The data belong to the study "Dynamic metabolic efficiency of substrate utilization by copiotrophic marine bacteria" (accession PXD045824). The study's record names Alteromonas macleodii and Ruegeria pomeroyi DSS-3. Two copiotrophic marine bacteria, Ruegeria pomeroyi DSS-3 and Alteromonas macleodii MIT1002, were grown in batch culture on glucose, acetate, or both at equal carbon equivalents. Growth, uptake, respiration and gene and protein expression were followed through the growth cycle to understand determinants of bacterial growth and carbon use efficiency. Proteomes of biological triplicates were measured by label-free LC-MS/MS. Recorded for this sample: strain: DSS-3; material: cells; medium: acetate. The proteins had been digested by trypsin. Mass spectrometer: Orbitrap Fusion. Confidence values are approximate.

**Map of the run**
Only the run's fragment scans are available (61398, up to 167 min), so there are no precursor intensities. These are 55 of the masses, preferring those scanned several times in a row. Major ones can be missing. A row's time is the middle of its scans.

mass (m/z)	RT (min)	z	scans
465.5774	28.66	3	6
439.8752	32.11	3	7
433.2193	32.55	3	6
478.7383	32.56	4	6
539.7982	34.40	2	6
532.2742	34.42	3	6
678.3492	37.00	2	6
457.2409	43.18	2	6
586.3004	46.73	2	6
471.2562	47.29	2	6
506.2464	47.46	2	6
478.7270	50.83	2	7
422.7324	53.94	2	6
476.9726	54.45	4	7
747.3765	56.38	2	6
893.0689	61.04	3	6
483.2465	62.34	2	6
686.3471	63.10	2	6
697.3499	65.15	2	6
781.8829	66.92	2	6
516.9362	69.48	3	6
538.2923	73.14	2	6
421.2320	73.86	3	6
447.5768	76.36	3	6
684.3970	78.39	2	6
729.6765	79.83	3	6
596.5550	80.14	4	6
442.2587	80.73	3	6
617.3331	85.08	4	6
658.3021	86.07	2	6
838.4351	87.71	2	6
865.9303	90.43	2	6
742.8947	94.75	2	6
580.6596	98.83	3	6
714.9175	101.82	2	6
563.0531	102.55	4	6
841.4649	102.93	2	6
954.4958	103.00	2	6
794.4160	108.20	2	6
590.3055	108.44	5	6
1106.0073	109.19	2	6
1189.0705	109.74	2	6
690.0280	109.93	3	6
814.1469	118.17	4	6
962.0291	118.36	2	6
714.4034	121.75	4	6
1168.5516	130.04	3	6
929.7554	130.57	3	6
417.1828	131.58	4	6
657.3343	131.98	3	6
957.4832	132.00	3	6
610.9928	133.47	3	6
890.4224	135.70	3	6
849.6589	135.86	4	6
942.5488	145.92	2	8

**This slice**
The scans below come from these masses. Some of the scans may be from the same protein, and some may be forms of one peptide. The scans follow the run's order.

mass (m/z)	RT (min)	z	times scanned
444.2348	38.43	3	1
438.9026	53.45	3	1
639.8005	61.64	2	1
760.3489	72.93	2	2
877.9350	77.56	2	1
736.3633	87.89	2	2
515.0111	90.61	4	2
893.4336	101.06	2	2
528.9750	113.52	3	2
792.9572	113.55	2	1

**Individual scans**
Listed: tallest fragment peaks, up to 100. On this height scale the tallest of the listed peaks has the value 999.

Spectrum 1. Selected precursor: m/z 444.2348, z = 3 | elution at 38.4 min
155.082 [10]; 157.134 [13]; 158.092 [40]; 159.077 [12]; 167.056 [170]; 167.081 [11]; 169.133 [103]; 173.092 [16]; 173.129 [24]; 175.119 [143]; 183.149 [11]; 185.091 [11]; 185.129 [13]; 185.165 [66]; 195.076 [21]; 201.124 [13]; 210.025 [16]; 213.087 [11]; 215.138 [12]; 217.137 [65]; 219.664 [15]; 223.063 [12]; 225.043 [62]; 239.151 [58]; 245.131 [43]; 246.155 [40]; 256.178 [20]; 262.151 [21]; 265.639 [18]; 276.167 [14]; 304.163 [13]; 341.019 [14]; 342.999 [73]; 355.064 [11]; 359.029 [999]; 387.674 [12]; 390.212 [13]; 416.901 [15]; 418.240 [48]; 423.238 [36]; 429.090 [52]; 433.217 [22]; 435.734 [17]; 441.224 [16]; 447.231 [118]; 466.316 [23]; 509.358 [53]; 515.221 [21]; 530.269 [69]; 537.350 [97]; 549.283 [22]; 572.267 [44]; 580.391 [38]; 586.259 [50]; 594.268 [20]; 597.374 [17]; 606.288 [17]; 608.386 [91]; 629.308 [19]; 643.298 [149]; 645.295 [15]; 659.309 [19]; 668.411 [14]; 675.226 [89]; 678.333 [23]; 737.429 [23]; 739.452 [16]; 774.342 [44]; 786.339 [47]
Interpretation: VRPLAAEM[Oxidation]GNTR, 0.99
Protein: Precorrin-8X methylmutase (cobH, Q5LPI3)
Fragment annotation:
m/z 158.092: y1-NH3+
m/z 175.119: y1+
m/z 239.151: b2-NH3+
m/z 256.178: b2+
m/z 276.167: y2+
m/z 390.212: y3+
m/z 447.231: y4+
m/z 466.316: b4+
m/z 509.358: a5+
m/z 530.269: y5-CH4SO+
m/z 537.350: b5+
m/z 580.391: a6+
m/z 594.268: y5+
m/z 608.386: b6+
m/z 659.309: y6-CH4SO+
m/z 737.429: b7+

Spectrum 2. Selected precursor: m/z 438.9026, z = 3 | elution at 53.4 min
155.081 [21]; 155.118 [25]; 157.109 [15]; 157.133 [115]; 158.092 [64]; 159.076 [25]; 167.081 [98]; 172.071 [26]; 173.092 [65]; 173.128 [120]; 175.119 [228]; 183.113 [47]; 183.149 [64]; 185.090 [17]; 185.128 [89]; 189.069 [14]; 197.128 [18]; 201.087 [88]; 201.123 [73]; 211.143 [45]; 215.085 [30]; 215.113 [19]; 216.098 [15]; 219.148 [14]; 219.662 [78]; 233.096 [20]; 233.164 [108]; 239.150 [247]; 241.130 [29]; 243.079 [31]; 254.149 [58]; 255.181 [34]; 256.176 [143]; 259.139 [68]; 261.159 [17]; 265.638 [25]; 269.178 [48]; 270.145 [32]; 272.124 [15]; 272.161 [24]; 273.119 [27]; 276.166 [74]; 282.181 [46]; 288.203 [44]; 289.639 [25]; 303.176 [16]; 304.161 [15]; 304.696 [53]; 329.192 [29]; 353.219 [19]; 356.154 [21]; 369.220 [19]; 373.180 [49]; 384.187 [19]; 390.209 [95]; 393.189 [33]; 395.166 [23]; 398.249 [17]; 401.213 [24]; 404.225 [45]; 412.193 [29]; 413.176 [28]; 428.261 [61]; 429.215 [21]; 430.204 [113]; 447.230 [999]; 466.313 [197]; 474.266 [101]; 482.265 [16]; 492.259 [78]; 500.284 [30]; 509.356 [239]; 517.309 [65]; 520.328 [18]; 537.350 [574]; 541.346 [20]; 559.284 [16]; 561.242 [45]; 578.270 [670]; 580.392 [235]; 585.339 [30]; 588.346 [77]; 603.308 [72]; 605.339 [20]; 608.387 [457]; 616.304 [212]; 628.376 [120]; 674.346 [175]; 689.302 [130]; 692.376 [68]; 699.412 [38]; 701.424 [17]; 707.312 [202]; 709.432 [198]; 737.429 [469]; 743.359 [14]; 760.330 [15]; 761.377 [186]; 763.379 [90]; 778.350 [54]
Compared with scan 1, the neutral mass is about 16.00 Da lighter. Shared peaks include scan 1's b4+, b5+, b6+, b7+, y1+, y2+, y3+ and y4+. Shifted by that mass: that scan's y5+ to 578.270.
Interpretation: VRPLAAEMGNTR, 0.99
Protein: Precorrin-8X methylmutase (cobH, Q5LPI3)
Fragment annotation:
m/z 157.109: y1-H2O+
m/z 157.133: internal-LA-CO
m/z 158.092: y1-NH3+
m/z 172.071: internal-GN
m/z 173.092: internal-AE-CO
m/z 175.119: y1+
m/z 183.149: internal-PL-CO
m/z 185.128: internal-LA
m/z 189.069: internal-MG
m/z 201.087: internal-AE
m/z 211.143: internal-PL
m/z 215.113: y4-H2O++
m/z 216.098: internal-NT
m/z 239.150: b2-NH3+
m/z 256.176: b2+
m/z 259.139: y2-NH3+
m/z 269.178: b5++
m/z 272.124: internal-AAE
m/z 273.119: internal-GNT
m/z 276.166: y2+
m/z 282.181: internal-PLA
m/z 289.639: y5++
m/z 304.696: b6++
m/z 353.219: internal-PLAA
m/z 369.220: b7++
m/z 373.180: y3-NH3+
m/z 390.209: y3+
m/z 430.204: y4-NH3+
m/z 447.230: y4+
m/z 466.313: b4+
m/z 509.356: a5+
m/z 520.328: b5-NH3+
m/z 537.350: b5+
m/z 561.242: y5-NH3+
m/z 578.270: y5+
m/z 580.392: a6+
m/z 608.387: b6+
m/z 689.302: y6-H2O+
m/z 707.312: y6+
m/z 709.432: a7+
m/z 737.429: b7+
m/z 778.350: y7+
Likely co-fragmented peptide: LSAEGLER (2+), giving b2+ 201.123, b3+ 272.161, y2+ 304.161, y4+ 474.266, y5+ 603.308, y6+ 674.346, y7+ 761.377

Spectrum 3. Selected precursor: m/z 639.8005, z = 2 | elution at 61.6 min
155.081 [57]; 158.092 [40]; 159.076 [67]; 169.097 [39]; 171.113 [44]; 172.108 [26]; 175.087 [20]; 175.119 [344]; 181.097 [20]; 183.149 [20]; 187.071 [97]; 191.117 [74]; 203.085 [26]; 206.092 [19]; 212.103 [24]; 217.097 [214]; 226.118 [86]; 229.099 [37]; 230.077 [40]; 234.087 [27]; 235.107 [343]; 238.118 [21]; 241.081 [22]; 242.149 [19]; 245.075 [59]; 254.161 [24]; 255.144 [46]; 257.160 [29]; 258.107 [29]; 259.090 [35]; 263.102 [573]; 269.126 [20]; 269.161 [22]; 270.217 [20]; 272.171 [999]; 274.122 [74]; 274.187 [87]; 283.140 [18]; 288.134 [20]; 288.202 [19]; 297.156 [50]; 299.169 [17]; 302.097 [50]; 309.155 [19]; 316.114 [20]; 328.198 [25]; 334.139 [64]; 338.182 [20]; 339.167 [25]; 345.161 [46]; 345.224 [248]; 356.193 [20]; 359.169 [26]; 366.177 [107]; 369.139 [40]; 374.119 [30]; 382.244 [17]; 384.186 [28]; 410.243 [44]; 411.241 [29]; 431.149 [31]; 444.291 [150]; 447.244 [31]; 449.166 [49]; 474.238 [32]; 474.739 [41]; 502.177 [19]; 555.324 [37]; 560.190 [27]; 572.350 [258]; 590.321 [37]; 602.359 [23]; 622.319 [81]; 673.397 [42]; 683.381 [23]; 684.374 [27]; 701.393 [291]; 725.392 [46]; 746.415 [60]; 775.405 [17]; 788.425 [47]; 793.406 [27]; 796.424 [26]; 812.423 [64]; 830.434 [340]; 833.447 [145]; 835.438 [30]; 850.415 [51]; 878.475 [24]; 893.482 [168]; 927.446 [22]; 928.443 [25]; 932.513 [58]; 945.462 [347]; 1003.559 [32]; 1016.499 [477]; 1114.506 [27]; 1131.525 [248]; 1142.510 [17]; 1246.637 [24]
Interpretation: FDADEEQVAVR, 0.99
Protein: Precorrin-8X methylmutase (cobH, Q5LPI3)
Fragment annotation:
m/z 158.092: y1-NH3+
m/z 171.113: internal-VA
m/z 175.119: y1+
m/z 187.071: internal-DA
m/z 235.107: a2+
m/z 241.081: internal-EE-H2O
m/z 245.075: internal-DE
m/z 257.160: y2-NH3+
m/z 258.107: internal-EQ
m/z 259.090: internal-EE
m/z 263.102: b2+
m/z 274.187: y2+
m/z 299.169: internal-QVA
m/z 302.097: internal-DAD
m/z 316.114: internal-ADE
m/z 328.198: y3-NH3+
m/z 334.139: b3+
m/z 345.224: y3+
m/z 374.119: internal-DEE
m/z 444.291: y4+
m/z 449.166: b4+
m/z 502.177: internal-DEEQ
m/z 555.324: y5-NH3+
m/z 572.350: y5+
m/z 683.381: y6-H2O+
m/z 701.393: y6+
m/z 812.423: y7-H2O+
m/z 830.434: y7+
m/z 927.446: y8-H2O+
m/z 928.443: y8-NH3+
m/z 945.462: y8+
m/z 1016.499: y9+
m/z 1114.506: y10-NH3+
m/z 1131.525: y10+
Likely co-fragmented peptide: GTGPAPAGALPDPR (2+), giving b2+ 159.076, y2+ 272.171, b5+ 384.186, y7+ 725.392, y8+ 796.424, y9+ 893.482

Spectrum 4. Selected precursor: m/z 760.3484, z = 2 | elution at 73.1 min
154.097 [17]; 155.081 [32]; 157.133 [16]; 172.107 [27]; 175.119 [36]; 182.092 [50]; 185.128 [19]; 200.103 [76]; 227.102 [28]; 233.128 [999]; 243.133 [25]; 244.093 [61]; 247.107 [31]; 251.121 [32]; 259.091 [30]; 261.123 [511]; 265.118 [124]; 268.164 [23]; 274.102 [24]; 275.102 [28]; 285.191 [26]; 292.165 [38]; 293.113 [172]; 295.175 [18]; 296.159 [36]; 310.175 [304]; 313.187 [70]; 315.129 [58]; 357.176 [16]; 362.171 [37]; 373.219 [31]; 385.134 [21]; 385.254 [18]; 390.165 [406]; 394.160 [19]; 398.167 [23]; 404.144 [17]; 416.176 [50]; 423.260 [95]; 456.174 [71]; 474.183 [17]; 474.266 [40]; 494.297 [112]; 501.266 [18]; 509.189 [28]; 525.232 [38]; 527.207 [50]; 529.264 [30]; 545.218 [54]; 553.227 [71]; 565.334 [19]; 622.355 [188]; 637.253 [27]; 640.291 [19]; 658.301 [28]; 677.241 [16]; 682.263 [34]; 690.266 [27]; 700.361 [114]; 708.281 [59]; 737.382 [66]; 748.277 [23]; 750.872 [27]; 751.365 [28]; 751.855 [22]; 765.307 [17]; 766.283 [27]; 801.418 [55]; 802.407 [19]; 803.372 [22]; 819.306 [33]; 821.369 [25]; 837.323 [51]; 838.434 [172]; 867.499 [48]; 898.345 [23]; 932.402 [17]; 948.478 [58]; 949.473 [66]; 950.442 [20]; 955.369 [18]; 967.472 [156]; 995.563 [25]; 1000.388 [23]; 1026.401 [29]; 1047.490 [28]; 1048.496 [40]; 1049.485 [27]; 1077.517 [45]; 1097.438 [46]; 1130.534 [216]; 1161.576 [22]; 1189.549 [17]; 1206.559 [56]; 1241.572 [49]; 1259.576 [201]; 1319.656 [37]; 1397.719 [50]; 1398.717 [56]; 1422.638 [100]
Interpretation: PYEYETDGAAIYK, 0.99
Protein: Precorrin-8X methylmutase (cobH, Q5LPI3)
Fragment annotation:
m/z 157.133: internal-AI-CO
m/z 185.128: internal-AI
m/z 233.128: a2+
m/z 244.093: internal-DGA
m/z 261.123: b2+
m/z 265.118: internal-YE-CO
m/z 274.102: internal-TDG
m/z 275.102: internal-YE-H2O
m/z 292.165: y2-H2O+
m/z 293.113: internal-YE
m/z 310.175: y2+
m/z 315.129: internal-DGAA
m/z 362.171: a3+
m/z 390.165: b3+
m/z 394.160: internal-YET
m/z 423.260: y3+
m/z 456.174: internal-YEY
m/z 494.297: y4+
m/z 509.189: internal-YETD
m/z 525.232: a4+
m/z 553.227: b4+
m/z 565.334: y5+
m/z 622.355: y6+
m/z 737.382: y7+
m/z 765.307: b6-H2O+
m/z 838.434: y8+
m/z 898.345: b7+
m/z 950.442: y9-NH3+
m/z 955.369: b8+
m/z 967.472: y9+
m/z 1026.401: b9+
m/z 1097.438: b10+
m/z 1130.534: y10+
m/z 1241.572: y11-H2O+
m/z 1259.576: y11+
m/z 1422.638: y12+
Likely co-fragmented peptide: QAIEEFTPETPTR (2+), giving y1+ 175.119, b2+ 200.103, b3+ 313.187, y3+ 373.219, y4+ 474.266, y6+ 700.361, y8+ 948.478, y9+ 1077.517, y10+ 1206.559

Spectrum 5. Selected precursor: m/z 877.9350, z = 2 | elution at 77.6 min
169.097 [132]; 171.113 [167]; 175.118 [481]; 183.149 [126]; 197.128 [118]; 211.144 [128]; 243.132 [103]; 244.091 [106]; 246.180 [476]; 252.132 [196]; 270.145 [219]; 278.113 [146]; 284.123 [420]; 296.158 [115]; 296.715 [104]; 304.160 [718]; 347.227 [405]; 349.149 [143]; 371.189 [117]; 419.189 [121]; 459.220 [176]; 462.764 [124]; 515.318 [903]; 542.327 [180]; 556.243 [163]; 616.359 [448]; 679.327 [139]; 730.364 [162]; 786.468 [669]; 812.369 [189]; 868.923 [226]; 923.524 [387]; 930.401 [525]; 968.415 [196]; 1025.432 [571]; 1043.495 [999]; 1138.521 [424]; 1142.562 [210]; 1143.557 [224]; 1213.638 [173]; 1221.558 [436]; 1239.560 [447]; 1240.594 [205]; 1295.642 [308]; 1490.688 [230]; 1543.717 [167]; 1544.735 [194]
Interpretation: LPADNTVIC[Carbamidomethyl]TLHDER with an M+1 precursor, 0.99
Protein: Precorrin-8X methylmutase (cobH, Q5LPI3)
Fragment annotation:
m/z 175.118: y1+
m/z 183.149: a2+
m/z 211.144: b2+
m/z 284.123: internal-PAD
m/z 304.160: y2+
m/z 419.189: y3+
m/z 556.243: y4+
m/z 679.327: y11++
m/z 812.369: y14-NH3++
m/z 868.923: parent-NH3++
m/z 930.401: y7+
m/z 1043.495: y8+
m/z 1142.562: y9+
m/z 1143.557: y9+ isotope
m/z 1543.717: y13+

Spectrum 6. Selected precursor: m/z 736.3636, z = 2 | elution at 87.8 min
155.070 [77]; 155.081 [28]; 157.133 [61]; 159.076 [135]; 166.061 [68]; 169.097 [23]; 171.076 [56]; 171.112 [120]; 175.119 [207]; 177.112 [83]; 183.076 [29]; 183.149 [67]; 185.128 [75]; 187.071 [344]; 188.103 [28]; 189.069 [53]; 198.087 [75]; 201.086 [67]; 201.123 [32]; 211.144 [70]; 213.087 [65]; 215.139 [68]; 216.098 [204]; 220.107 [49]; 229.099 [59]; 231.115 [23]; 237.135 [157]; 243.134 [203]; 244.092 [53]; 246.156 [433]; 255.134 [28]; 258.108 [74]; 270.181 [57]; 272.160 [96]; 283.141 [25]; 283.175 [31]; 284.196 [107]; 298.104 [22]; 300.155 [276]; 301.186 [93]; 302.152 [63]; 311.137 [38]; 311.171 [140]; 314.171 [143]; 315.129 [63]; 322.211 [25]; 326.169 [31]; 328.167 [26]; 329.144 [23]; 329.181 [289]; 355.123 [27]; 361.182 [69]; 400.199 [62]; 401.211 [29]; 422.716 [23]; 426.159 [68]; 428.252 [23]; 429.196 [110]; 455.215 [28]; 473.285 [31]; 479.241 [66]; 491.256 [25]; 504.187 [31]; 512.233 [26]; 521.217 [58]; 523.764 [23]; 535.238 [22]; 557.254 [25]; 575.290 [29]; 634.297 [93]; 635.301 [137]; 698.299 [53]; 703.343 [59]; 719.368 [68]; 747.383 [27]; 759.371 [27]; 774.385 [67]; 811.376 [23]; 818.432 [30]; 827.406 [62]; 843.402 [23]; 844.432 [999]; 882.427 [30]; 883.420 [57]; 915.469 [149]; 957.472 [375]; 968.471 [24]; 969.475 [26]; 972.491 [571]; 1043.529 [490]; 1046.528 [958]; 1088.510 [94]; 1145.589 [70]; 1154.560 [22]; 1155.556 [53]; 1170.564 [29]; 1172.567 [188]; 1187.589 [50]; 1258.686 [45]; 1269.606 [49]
Interpretation: DALEAGAPILC[Carbamidomethyl]DAR, 0.99
Protein: Precorrin-8X methylmutase (cobH, Q5LPI3)
Fragment annotation:
m/z 157.133: internal-AL-CO
m/z 159.076: a2+
m/z 169.097: internal-AP
m/z 175.119: y1+
m/z 183.076: internal-EA-H2O
m/z 183.149: internal-PI-CO
m/z 185.128: internal-AL
m/z 187.071: b2+
m/z 201.086: internal-EA
m/z 211.144: internal-PI
m/z 215.139: internal-LE-CO
m/z 243.134: internal-LE
m/z 246.156: y2+
m/z 258.108: internal-EAG
m/z 272.160: a3+
m/z 300.155: b3+
m/z 314.171: internal-ALE
m/z 329.144: internal-EAGA
m/z 361.182: y3+
m/z 422.716: y7++
m/z 429.196: b4+
m/z 504.187: y4-NH3+
m/z 521.217: y4+
m/z 557.254: b6+
m/z 634.297: y5+
m/z 747.383: y6+
m/z 827.406: y7-NH3+
m/z 844.432: y7+
m/z 915.469: y8+
m/z 972.491: y9+
m/z 1043.529: y10+
m/z 1154.560: y11-H2O+
m/z 1172.567: y11+

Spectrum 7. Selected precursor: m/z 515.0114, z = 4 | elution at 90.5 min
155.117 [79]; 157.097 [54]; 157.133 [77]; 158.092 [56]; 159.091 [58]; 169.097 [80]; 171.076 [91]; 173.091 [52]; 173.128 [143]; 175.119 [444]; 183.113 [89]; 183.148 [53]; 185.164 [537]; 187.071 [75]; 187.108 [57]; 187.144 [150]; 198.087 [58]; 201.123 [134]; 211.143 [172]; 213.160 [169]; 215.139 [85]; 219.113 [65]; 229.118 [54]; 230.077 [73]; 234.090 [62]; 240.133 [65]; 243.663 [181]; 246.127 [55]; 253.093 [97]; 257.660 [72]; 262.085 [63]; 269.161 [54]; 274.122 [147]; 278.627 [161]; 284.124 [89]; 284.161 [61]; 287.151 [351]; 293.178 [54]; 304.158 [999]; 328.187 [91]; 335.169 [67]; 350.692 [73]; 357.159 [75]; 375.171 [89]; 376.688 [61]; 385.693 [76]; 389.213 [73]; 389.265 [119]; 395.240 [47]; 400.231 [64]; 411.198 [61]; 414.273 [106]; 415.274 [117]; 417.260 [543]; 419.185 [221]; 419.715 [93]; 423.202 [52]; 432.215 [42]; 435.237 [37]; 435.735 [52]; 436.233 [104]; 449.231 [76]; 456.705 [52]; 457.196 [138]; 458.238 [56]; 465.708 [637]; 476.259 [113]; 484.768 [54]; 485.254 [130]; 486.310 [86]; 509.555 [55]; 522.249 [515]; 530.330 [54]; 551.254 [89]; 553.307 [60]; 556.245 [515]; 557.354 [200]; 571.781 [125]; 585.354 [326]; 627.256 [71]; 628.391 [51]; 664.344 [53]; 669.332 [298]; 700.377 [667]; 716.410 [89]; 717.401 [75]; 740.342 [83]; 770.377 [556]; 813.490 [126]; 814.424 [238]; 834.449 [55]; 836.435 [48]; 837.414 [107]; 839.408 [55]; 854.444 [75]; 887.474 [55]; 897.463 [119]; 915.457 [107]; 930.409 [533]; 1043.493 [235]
Interpretation: FRLPADNTVIC[Carbamidomethyl]TLHDER, 0.99
Protein: Precorrin-8X methylmutase (cobH, Q5LPI3)
Fragment annotation:
m/z 158.092: y1-NH3+
m/z 169.097: internal-PA
m/z 173.128: internal-TV-CO
m/z 175.119: y1+
m/z 183.113: internal-TV-H2O
m/z 183.148: internal-LP-CO
m/z 185.164: internal-VI-CO
m/z 187.071: internal-AD
m/z 187.144: internal-TL-CO
m/z 201.123: internal-TV
m/z 211.143: internal-LP
m/z 213.160: internal-VI
m/z 215.139: internal-TL
m/z 230.077: internal-DN
m/z 234.090: internal-C[Carbamidomethyl]T-CO
m/z 246.127: internal-IC[Carbamidomethyl]-CO
m/z 253.093: internal-HD
m/z 257.660: b4++
m/z 262.085: internal-C[Carbamidomethyl]T
m/z 274.122: internal-IC[Carbamidomethyl]
m/z 278.627: y4++
m/z 284.124: internal-PAD
m/z 287.151: b2-NH3+
m/z 293.178: b5++
m/z 304.158: y2+
m/z 335.169: y5++
m/z 350.692: b6++
m/z 357.159: internal-IC[Carbamidomethyl]T-H2O
m/z 375.171: internal-IC[Carbamidomethyl]T
m/z 376.688: y6-H2O++
m/z 385.693: y6++
m/z 389.265: a3+
m/z 400.231: b3-NH3+
m/z 417.260: b3+
m/z 419.185: y3+
m/z 449.231: b8-H2O++
m/z 456.705: y7-H2O++
m/z 457.196: y7-NH3++
m/z 458.238: b8++
m/z 465.708: y7++
m/z 522.249: y8++
m/z 556.245: y4+
m/z 557.354: a5+
m/z 571.781: y9++
m/z 585.354: b5+
m/z 669.332: y5+
m/z 700.377: b6+
m/z 770.377: y6+
m/z 814.424: b7+
m/z 897.463: b8-H2O+
m/z 930.409: y7+
m/z 1043.493: y8+

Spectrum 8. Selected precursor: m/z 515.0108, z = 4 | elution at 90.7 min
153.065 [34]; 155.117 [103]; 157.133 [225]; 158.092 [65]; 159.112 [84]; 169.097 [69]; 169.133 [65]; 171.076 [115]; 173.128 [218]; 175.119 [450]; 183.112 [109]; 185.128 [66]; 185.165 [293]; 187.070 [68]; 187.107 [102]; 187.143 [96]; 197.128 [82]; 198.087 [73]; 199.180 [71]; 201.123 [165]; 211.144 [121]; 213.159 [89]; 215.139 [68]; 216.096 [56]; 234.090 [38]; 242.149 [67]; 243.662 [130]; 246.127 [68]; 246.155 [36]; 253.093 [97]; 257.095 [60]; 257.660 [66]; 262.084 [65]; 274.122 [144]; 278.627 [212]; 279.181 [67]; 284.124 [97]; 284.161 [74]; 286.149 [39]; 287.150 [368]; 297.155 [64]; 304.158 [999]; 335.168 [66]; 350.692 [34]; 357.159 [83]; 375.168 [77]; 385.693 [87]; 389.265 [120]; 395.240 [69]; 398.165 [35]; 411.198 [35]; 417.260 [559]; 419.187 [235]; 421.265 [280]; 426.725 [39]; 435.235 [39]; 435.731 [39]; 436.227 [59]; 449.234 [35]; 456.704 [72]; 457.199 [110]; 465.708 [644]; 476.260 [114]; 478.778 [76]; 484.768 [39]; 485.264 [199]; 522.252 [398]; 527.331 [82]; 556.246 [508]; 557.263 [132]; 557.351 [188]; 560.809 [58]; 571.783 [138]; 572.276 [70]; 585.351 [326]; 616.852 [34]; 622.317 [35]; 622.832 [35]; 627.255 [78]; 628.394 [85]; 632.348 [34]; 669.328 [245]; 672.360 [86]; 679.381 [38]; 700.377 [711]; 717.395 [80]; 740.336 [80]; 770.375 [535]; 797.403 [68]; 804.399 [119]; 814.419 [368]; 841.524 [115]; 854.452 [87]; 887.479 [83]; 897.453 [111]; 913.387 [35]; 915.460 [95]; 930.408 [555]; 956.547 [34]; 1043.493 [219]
Same precursor as scan 7 and at about the same time. The peaks in common include that scan's y5++, y6+, y6++, y7+, y7++, y8+, y8++ and y9++.
Interpretation: FRLPADNTVIC[Carbamidomethyl]TLHDER, 0.99
Protein: Precorrin-8X methylmutase (cobH, Q5LPI3)
Fragment annotation:
m/z 158.092: y1-NH3+
m/z 169.097: internal-PA
m/z 173.128: internal-TV-CO
m/z 175.119: y1+
m/z 183.112: internal-TV-H2O
m/z 185.165: internal-VI-CO
m/z 187.070: internal-AD
m/z 187.143: internal-TL-CO
m/z 197.128: internal-TL-H2O
m/z 198.087: internal-NT-H2O
m/z 201.123: internal-TV
m/z 211.144: internal-LP
m/z 213.159: internal-VI
m/z 215.139: internal-TL
m/z 216.096: internal-NT
m/z 234.090: internal-C[Carbamidomethyl]T-CO
m/z 246.127: internal-IC[Carbamidomethyl]-CO
m/z 253.093: internal-HD
m/z 257.660: b4++
m/z 262.084: internal-C[Carbamidomethyl]T
m/z 274.122: internal-IC[Carbamidomethyl]
m/z 278.627: y4++
m/z 284.124: internal-PAD
m/z 286.149: y2-H2O+
m/z 287.150: b2-NH3+
m/z 304.158: y2+
m/z 335.168: y5++
m/z 350.692: b6++
m/z 357.159: internal-IC[Carbamidomethyl]T-H2O
m/z 375.168: internal-IC[Carbamidomethyl]T
m/z 385.693: y6++
m/z 389.265: a3+
m/z 398.165: internal-PADN
m/z 417.260: b3+
m/z 419.187: y3+
m/z 449.234: b8-H2O++
m/z 456.704: y7-H2O++
m/z 457.199: y7-NH3++
m/z 465.708: y7++
m/z 522.252: y8++
m/z 556.246: y4+
m/z 557.351: a5+
m/z 571.783: y9++
m/z 585.351: b5+
m/z 669.328: y5+
m/z 700.377: b6+
m/z 770.375: y6+
m/z 814.419: b7+
m/z 897.453: b8-H2O+
m/z 913.387: y7-NH3+
m/z 915.460: b8+
m/z 930.408: y7+
m/z 1043.493: y8+

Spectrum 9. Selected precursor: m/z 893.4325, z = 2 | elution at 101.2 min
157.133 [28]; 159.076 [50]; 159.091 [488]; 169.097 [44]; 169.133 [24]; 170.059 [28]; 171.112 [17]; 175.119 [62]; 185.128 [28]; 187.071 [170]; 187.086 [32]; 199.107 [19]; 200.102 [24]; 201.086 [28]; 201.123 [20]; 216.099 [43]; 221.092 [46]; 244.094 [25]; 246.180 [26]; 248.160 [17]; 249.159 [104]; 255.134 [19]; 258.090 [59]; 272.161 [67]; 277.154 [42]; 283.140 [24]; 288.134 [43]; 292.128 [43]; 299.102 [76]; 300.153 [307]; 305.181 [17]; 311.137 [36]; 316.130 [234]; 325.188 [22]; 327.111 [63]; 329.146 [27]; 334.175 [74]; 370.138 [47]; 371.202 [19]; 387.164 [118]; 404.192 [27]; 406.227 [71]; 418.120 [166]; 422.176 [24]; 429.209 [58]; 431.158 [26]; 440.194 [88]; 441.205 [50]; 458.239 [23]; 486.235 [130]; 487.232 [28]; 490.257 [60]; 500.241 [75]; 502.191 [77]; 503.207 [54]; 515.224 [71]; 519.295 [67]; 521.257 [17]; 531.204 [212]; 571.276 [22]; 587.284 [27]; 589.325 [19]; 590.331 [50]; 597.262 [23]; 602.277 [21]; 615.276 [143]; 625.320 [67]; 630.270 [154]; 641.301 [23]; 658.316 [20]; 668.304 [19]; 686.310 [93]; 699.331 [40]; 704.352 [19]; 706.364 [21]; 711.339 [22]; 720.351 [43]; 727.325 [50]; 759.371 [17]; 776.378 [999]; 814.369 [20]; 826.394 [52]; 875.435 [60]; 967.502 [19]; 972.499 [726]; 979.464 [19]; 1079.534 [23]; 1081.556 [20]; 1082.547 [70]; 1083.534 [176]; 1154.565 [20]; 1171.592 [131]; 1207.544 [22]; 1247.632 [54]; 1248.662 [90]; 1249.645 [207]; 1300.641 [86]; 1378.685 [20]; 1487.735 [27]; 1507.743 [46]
Interpretation: DALWEAQPVPC[Carbamidomethyl]C[Carbamidomethyl]IVK, 0.99
Protein: Precorrin-8X methylmutase (cobH, Q5LPI3)
Fragment annotation:
m/z 157.133: internal-AL-CO
m/z 159.076: a2+
m/z 159.091: immonium W
m/z 185.128: internal-AL
m/z 187.071: b2+
m/z 200.102: internal-AQ
m/z 201.086: internal-EA
m/z 246.180: y2+
m/z 258.090: internal-PC[Carbamidomethyl]
m/z 272.161: a3+
m/z 288.134: internal-WE-CO
m/z 300.153: b3+
m/z 311.137: internal-EAQ-H2O
m/z 316.130: internal-WE
m/z 325.188: internal-QPV
m/z 329.146: internal-EAQ
m/z 387.164: internal-WEA
m/z 418.120: internal-PC[Carbamidomethyl]C[Carbamidomethyl]
m/z 429.209: internal-LWE
m/z 458.239: a4+
m/z 486.235: b4+
m/z 515.224: internal-WEAQ
m/z 519.295: y4+
m/z 531.204: internal-PC[Carbamidomethyl]C[Carbamidomethyl]I
m/z 587.284: a5+
m/z 597.262: b5-H2O+
m/z 615.276: b5+
m/z 630.270: internal-PC[Carbamidomethyl]C[Carbamidomethyl]IV
m/z 658.316: a6+
m/z 668.304: b6-H2O+
m/z 686.310: b6+
m/z 727.325: internal-PVPC[Carbamidomethyl]C[Carbamidomethyl]I
m/z 776.378: y6+
m/z 814.369: b7+
m/z 972.499: y8+
m/z 1083.534: y9-NH3+
m/z 1154.565: y10-NH3+
m/z 1171.592: y10+
m/z 1300.641: y11+

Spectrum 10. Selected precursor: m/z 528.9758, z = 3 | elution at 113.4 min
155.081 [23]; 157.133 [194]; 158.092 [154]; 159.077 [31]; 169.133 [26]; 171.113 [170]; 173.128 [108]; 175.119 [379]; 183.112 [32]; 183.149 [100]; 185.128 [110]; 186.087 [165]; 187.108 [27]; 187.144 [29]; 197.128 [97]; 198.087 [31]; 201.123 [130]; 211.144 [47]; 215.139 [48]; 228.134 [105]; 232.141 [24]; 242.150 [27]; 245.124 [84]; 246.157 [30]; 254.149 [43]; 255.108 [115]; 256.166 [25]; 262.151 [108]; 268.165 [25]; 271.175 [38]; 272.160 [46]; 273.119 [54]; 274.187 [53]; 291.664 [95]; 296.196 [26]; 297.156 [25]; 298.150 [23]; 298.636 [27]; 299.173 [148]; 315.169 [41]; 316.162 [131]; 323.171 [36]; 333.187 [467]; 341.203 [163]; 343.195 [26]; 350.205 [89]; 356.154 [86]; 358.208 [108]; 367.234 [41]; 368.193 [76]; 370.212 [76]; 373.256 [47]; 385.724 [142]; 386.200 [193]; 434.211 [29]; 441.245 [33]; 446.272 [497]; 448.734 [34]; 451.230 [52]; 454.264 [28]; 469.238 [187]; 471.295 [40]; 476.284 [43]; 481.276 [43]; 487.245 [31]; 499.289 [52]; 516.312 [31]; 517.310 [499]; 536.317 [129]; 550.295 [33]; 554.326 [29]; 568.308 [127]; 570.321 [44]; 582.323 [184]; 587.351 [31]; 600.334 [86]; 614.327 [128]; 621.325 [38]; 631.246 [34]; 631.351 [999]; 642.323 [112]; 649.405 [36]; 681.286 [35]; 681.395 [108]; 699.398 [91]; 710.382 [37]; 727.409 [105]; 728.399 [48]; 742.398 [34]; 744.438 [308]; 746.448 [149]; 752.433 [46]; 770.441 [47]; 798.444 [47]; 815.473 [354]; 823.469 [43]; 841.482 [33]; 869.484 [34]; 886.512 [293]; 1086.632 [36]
Interpretation: LGGSAITVAAINAIASR, 0.99
Protein: Precorrin-8X methylmutase (cobH, Q5LPI3)
Fragment annotation:
m/z 157.133: internal-AI-CO
m/z 158.092: y1-NH3+
m/z 159.077: internal-SA
m/z 171.113: b2+
m/z 173.128: internal-TV-CO
m/z 175.119: y1+
m/z 183.112: internal-TV-H2O
m/z 185.128: internal-AI
m/z 186.087: internal-NA
m/z 187.144: internal-IT-CO
m/z 197.128: internal-IT-H2O
m/z 201.123: internal-TV
m/z 215.139: internal-IT
m/z 228.134: b3+
m/z 242.150: internal-VAA
m/z 245.124: y2-NH3+
m/z 254.149: internal-SAI-H2O
m/z 256.166: internal-AAI
m/z 262.151: y2+
m/z 272.160: internal-SAI
m/z 273.119: internal-GGSA
m/z 297.156: b4-H2O+
m/z 299.173: internal-AIN
m/z 315.169: b4+
m/z 316.162: y3-NH3+
m/z 333.187: y3+
m/z 343.195: internal-TVAA
m/z 358.208: a5+
m/z 368.193: b5-H2O+
m/z 386.200: b5+
m/z 446.272: y4+
m/z 471.295: a6+
m/z 481.276: b6-H2O+
m/z 499.289: b6+
m/z 517.310: y5+
m/z 582.323: b7-H2O+
m/z 600.334: b7+
m/z 614.327: y6-NH3+
m/z 631.351: y6+
m/z 681.395: b8-H2O+
m/z 699.398: b8+
m/z 727.409: y7-NH3+
m/z 744.438: y7+
m/z 752.433: b9-H2O+
m/z 770.441: b9+
m/z 798.444: y8-NH3+
m/z 815.473: y8+
m/z 823.469: b10-H2O+
m/z 841.482: b10+
m/z 869.484: y9-NH3+
m/z 886.512: y9+
m/z 1086.632: y11+

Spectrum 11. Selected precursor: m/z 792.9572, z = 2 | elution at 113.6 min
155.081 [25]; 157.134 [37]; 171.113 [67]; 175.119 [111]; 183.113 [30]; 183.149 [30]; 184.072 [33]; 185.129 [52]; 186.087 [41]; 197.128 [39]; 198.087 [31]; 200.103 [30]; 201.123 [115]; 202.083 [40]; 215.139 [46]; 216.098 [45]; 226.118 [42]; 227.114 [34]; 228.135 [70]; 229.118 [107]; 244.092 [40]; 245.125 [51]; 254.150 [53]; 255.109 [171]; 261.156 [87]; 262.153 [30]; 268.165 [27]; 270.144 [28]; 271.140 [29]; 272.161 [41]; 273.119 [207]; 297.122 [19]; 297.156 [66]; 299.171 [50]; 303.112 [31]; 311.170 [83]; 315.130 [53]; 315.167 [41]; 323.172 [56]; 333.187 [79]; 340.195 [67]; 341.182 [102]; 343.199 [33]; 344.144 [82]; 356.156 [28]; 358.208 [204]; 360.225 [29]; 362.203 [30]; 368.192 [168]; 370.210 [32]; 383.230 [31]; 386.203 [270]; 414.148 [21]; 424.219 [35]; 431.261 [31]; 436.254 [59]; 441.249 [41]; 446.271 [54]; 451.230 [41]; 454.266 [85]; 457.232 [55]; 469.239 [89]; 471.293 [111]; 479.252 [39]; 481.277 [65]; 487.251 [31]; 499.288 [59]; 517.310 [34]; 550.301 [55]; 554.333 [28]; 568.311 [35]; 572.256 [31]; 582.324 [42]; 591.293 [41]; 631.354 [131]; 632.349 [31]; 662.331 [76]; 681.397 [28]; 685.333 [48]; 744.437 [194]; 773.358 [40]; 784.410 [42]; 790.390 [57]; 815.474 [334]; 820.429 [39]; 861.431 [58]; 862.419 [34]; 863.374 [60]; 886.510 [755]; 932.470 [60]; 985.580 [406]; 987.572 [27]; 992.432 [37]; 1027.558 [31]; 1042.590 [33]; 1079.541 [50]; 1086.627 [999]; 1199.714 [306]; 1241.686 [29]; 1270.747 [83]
Same neutral mass as scan 10, in a different charge state and at about the same time. The peaks in common include that scan's y3+, y4+, y5+, y6+, y7+, y8+, y9+ and y11+.
Interpretation: LGGSAITVAAINAIASR, 0.99
Protein: Precorrin-8X methylmutase (cobH, Q5LPI3)
Fragment annotation:
m/z 157.134: internal-AI-CO
m/z 171.113: b2+
m/z 175.119: y1+
m/z 183.113: internal-TV-H2O
m/z 184.072: internal-GGS-H2O
m/z 185.129: internal-AI
m/z 186.087: internal-NA
m/z 197.128: internal-IT-H2O
m/z 198.087: internal-GSA-H2O
m/z 201.123: internal-TV
m/z 202.083: internal-GGS
m/z 215.139: internal-IT
m/z 216.098: internal-GSA
m/z 228.135: b3+
m/z 245.125: y2-NH3+
m/z 254.150: internal-SAI-H2O
m/z 262.153: y2+
m/z 272.161: internal-SAI
m/z 273.119: internal-GGSA
m/z 297.156: b4-H2O+
m/z 299.171: internal-AIN
m/z 315.167: b4+
m/z 333.187: y3+
m/z 343.199: internal-TVAA
m/z 358.208: a5+
m/z 368.192: b5-H2O+
m/z 370.210: internal-AAIN
m/z 386.203: b5+
m/z 446.271: y4+
m/z 471.293: a6+
m/z 481.277: b6-H2O+
m/z 499.288: b6+
m/z 517.310: y5+
m/z 582.324: b7-H2O+
m/z 631.354: y6+
m/z 681.397: b8-H2O+
m/z 744.437: y7+
m/z 815.474: y8+
m/z 886.510: y9+
m/z 985.580: y10+
m/z 1086.627: y11+
m/z 1199.714: y12+
m/z 1270.747: y13+
Likely co-fragmented peptide: VEDLDLVEANEAFAAQAC[Carbamidomethyl]AVNK (3+), giving b2+ 229.118, y2+ 261.156, b3+ 344.144, y3+ 360.225, y4+ 431.261, b4+ 457.232, b5+ 572.256, y5+ 591.293, y6+ 662.331, b7+ 784.410, y7+ 790.390, y8+ 861.431

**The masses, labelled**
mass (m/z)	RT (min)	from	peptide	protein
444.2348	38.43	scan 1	VRPLAAEM[Oxidation]GNTR	cobH
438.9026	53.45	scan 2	VRPLAAEMGNTR	cobH
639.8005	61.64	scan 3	FDADEEQVAVR	cobH
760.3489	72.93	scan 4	PYEYETDGAAIYK	cobH
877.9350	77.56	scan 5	LPADNTVIC[Carbamidomethyl]TLHDER with an M+1 precursor	cobH
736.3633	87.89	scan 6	DALEAGAPILC[Carbamidomethyl]DAR	cobH
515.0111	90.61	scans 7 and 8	FRLPADNTVIC[Carbamidomethyl]TLHDER	cobH
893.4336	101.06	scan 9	DALWEAQPVPC[Carbamidomethyl]C[Carbamidomethyl]IVK	cobH
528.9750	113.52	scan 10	LGGSAITVAAINAIASR	cobH
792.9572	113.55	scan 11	LGGSAITVAAINAIASR	cobH

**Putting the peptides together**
- Scans 1, 2, 3, 4, 5, 6, 7, 8, 9, 10 and 11: 8 peptides of Precorrin-8X methylmutase (cobH, Q5LPI3). These scans cover residues 2-14, 29-39, 65-78, 87-115, 174-188 and 191-207 of its 209 residues.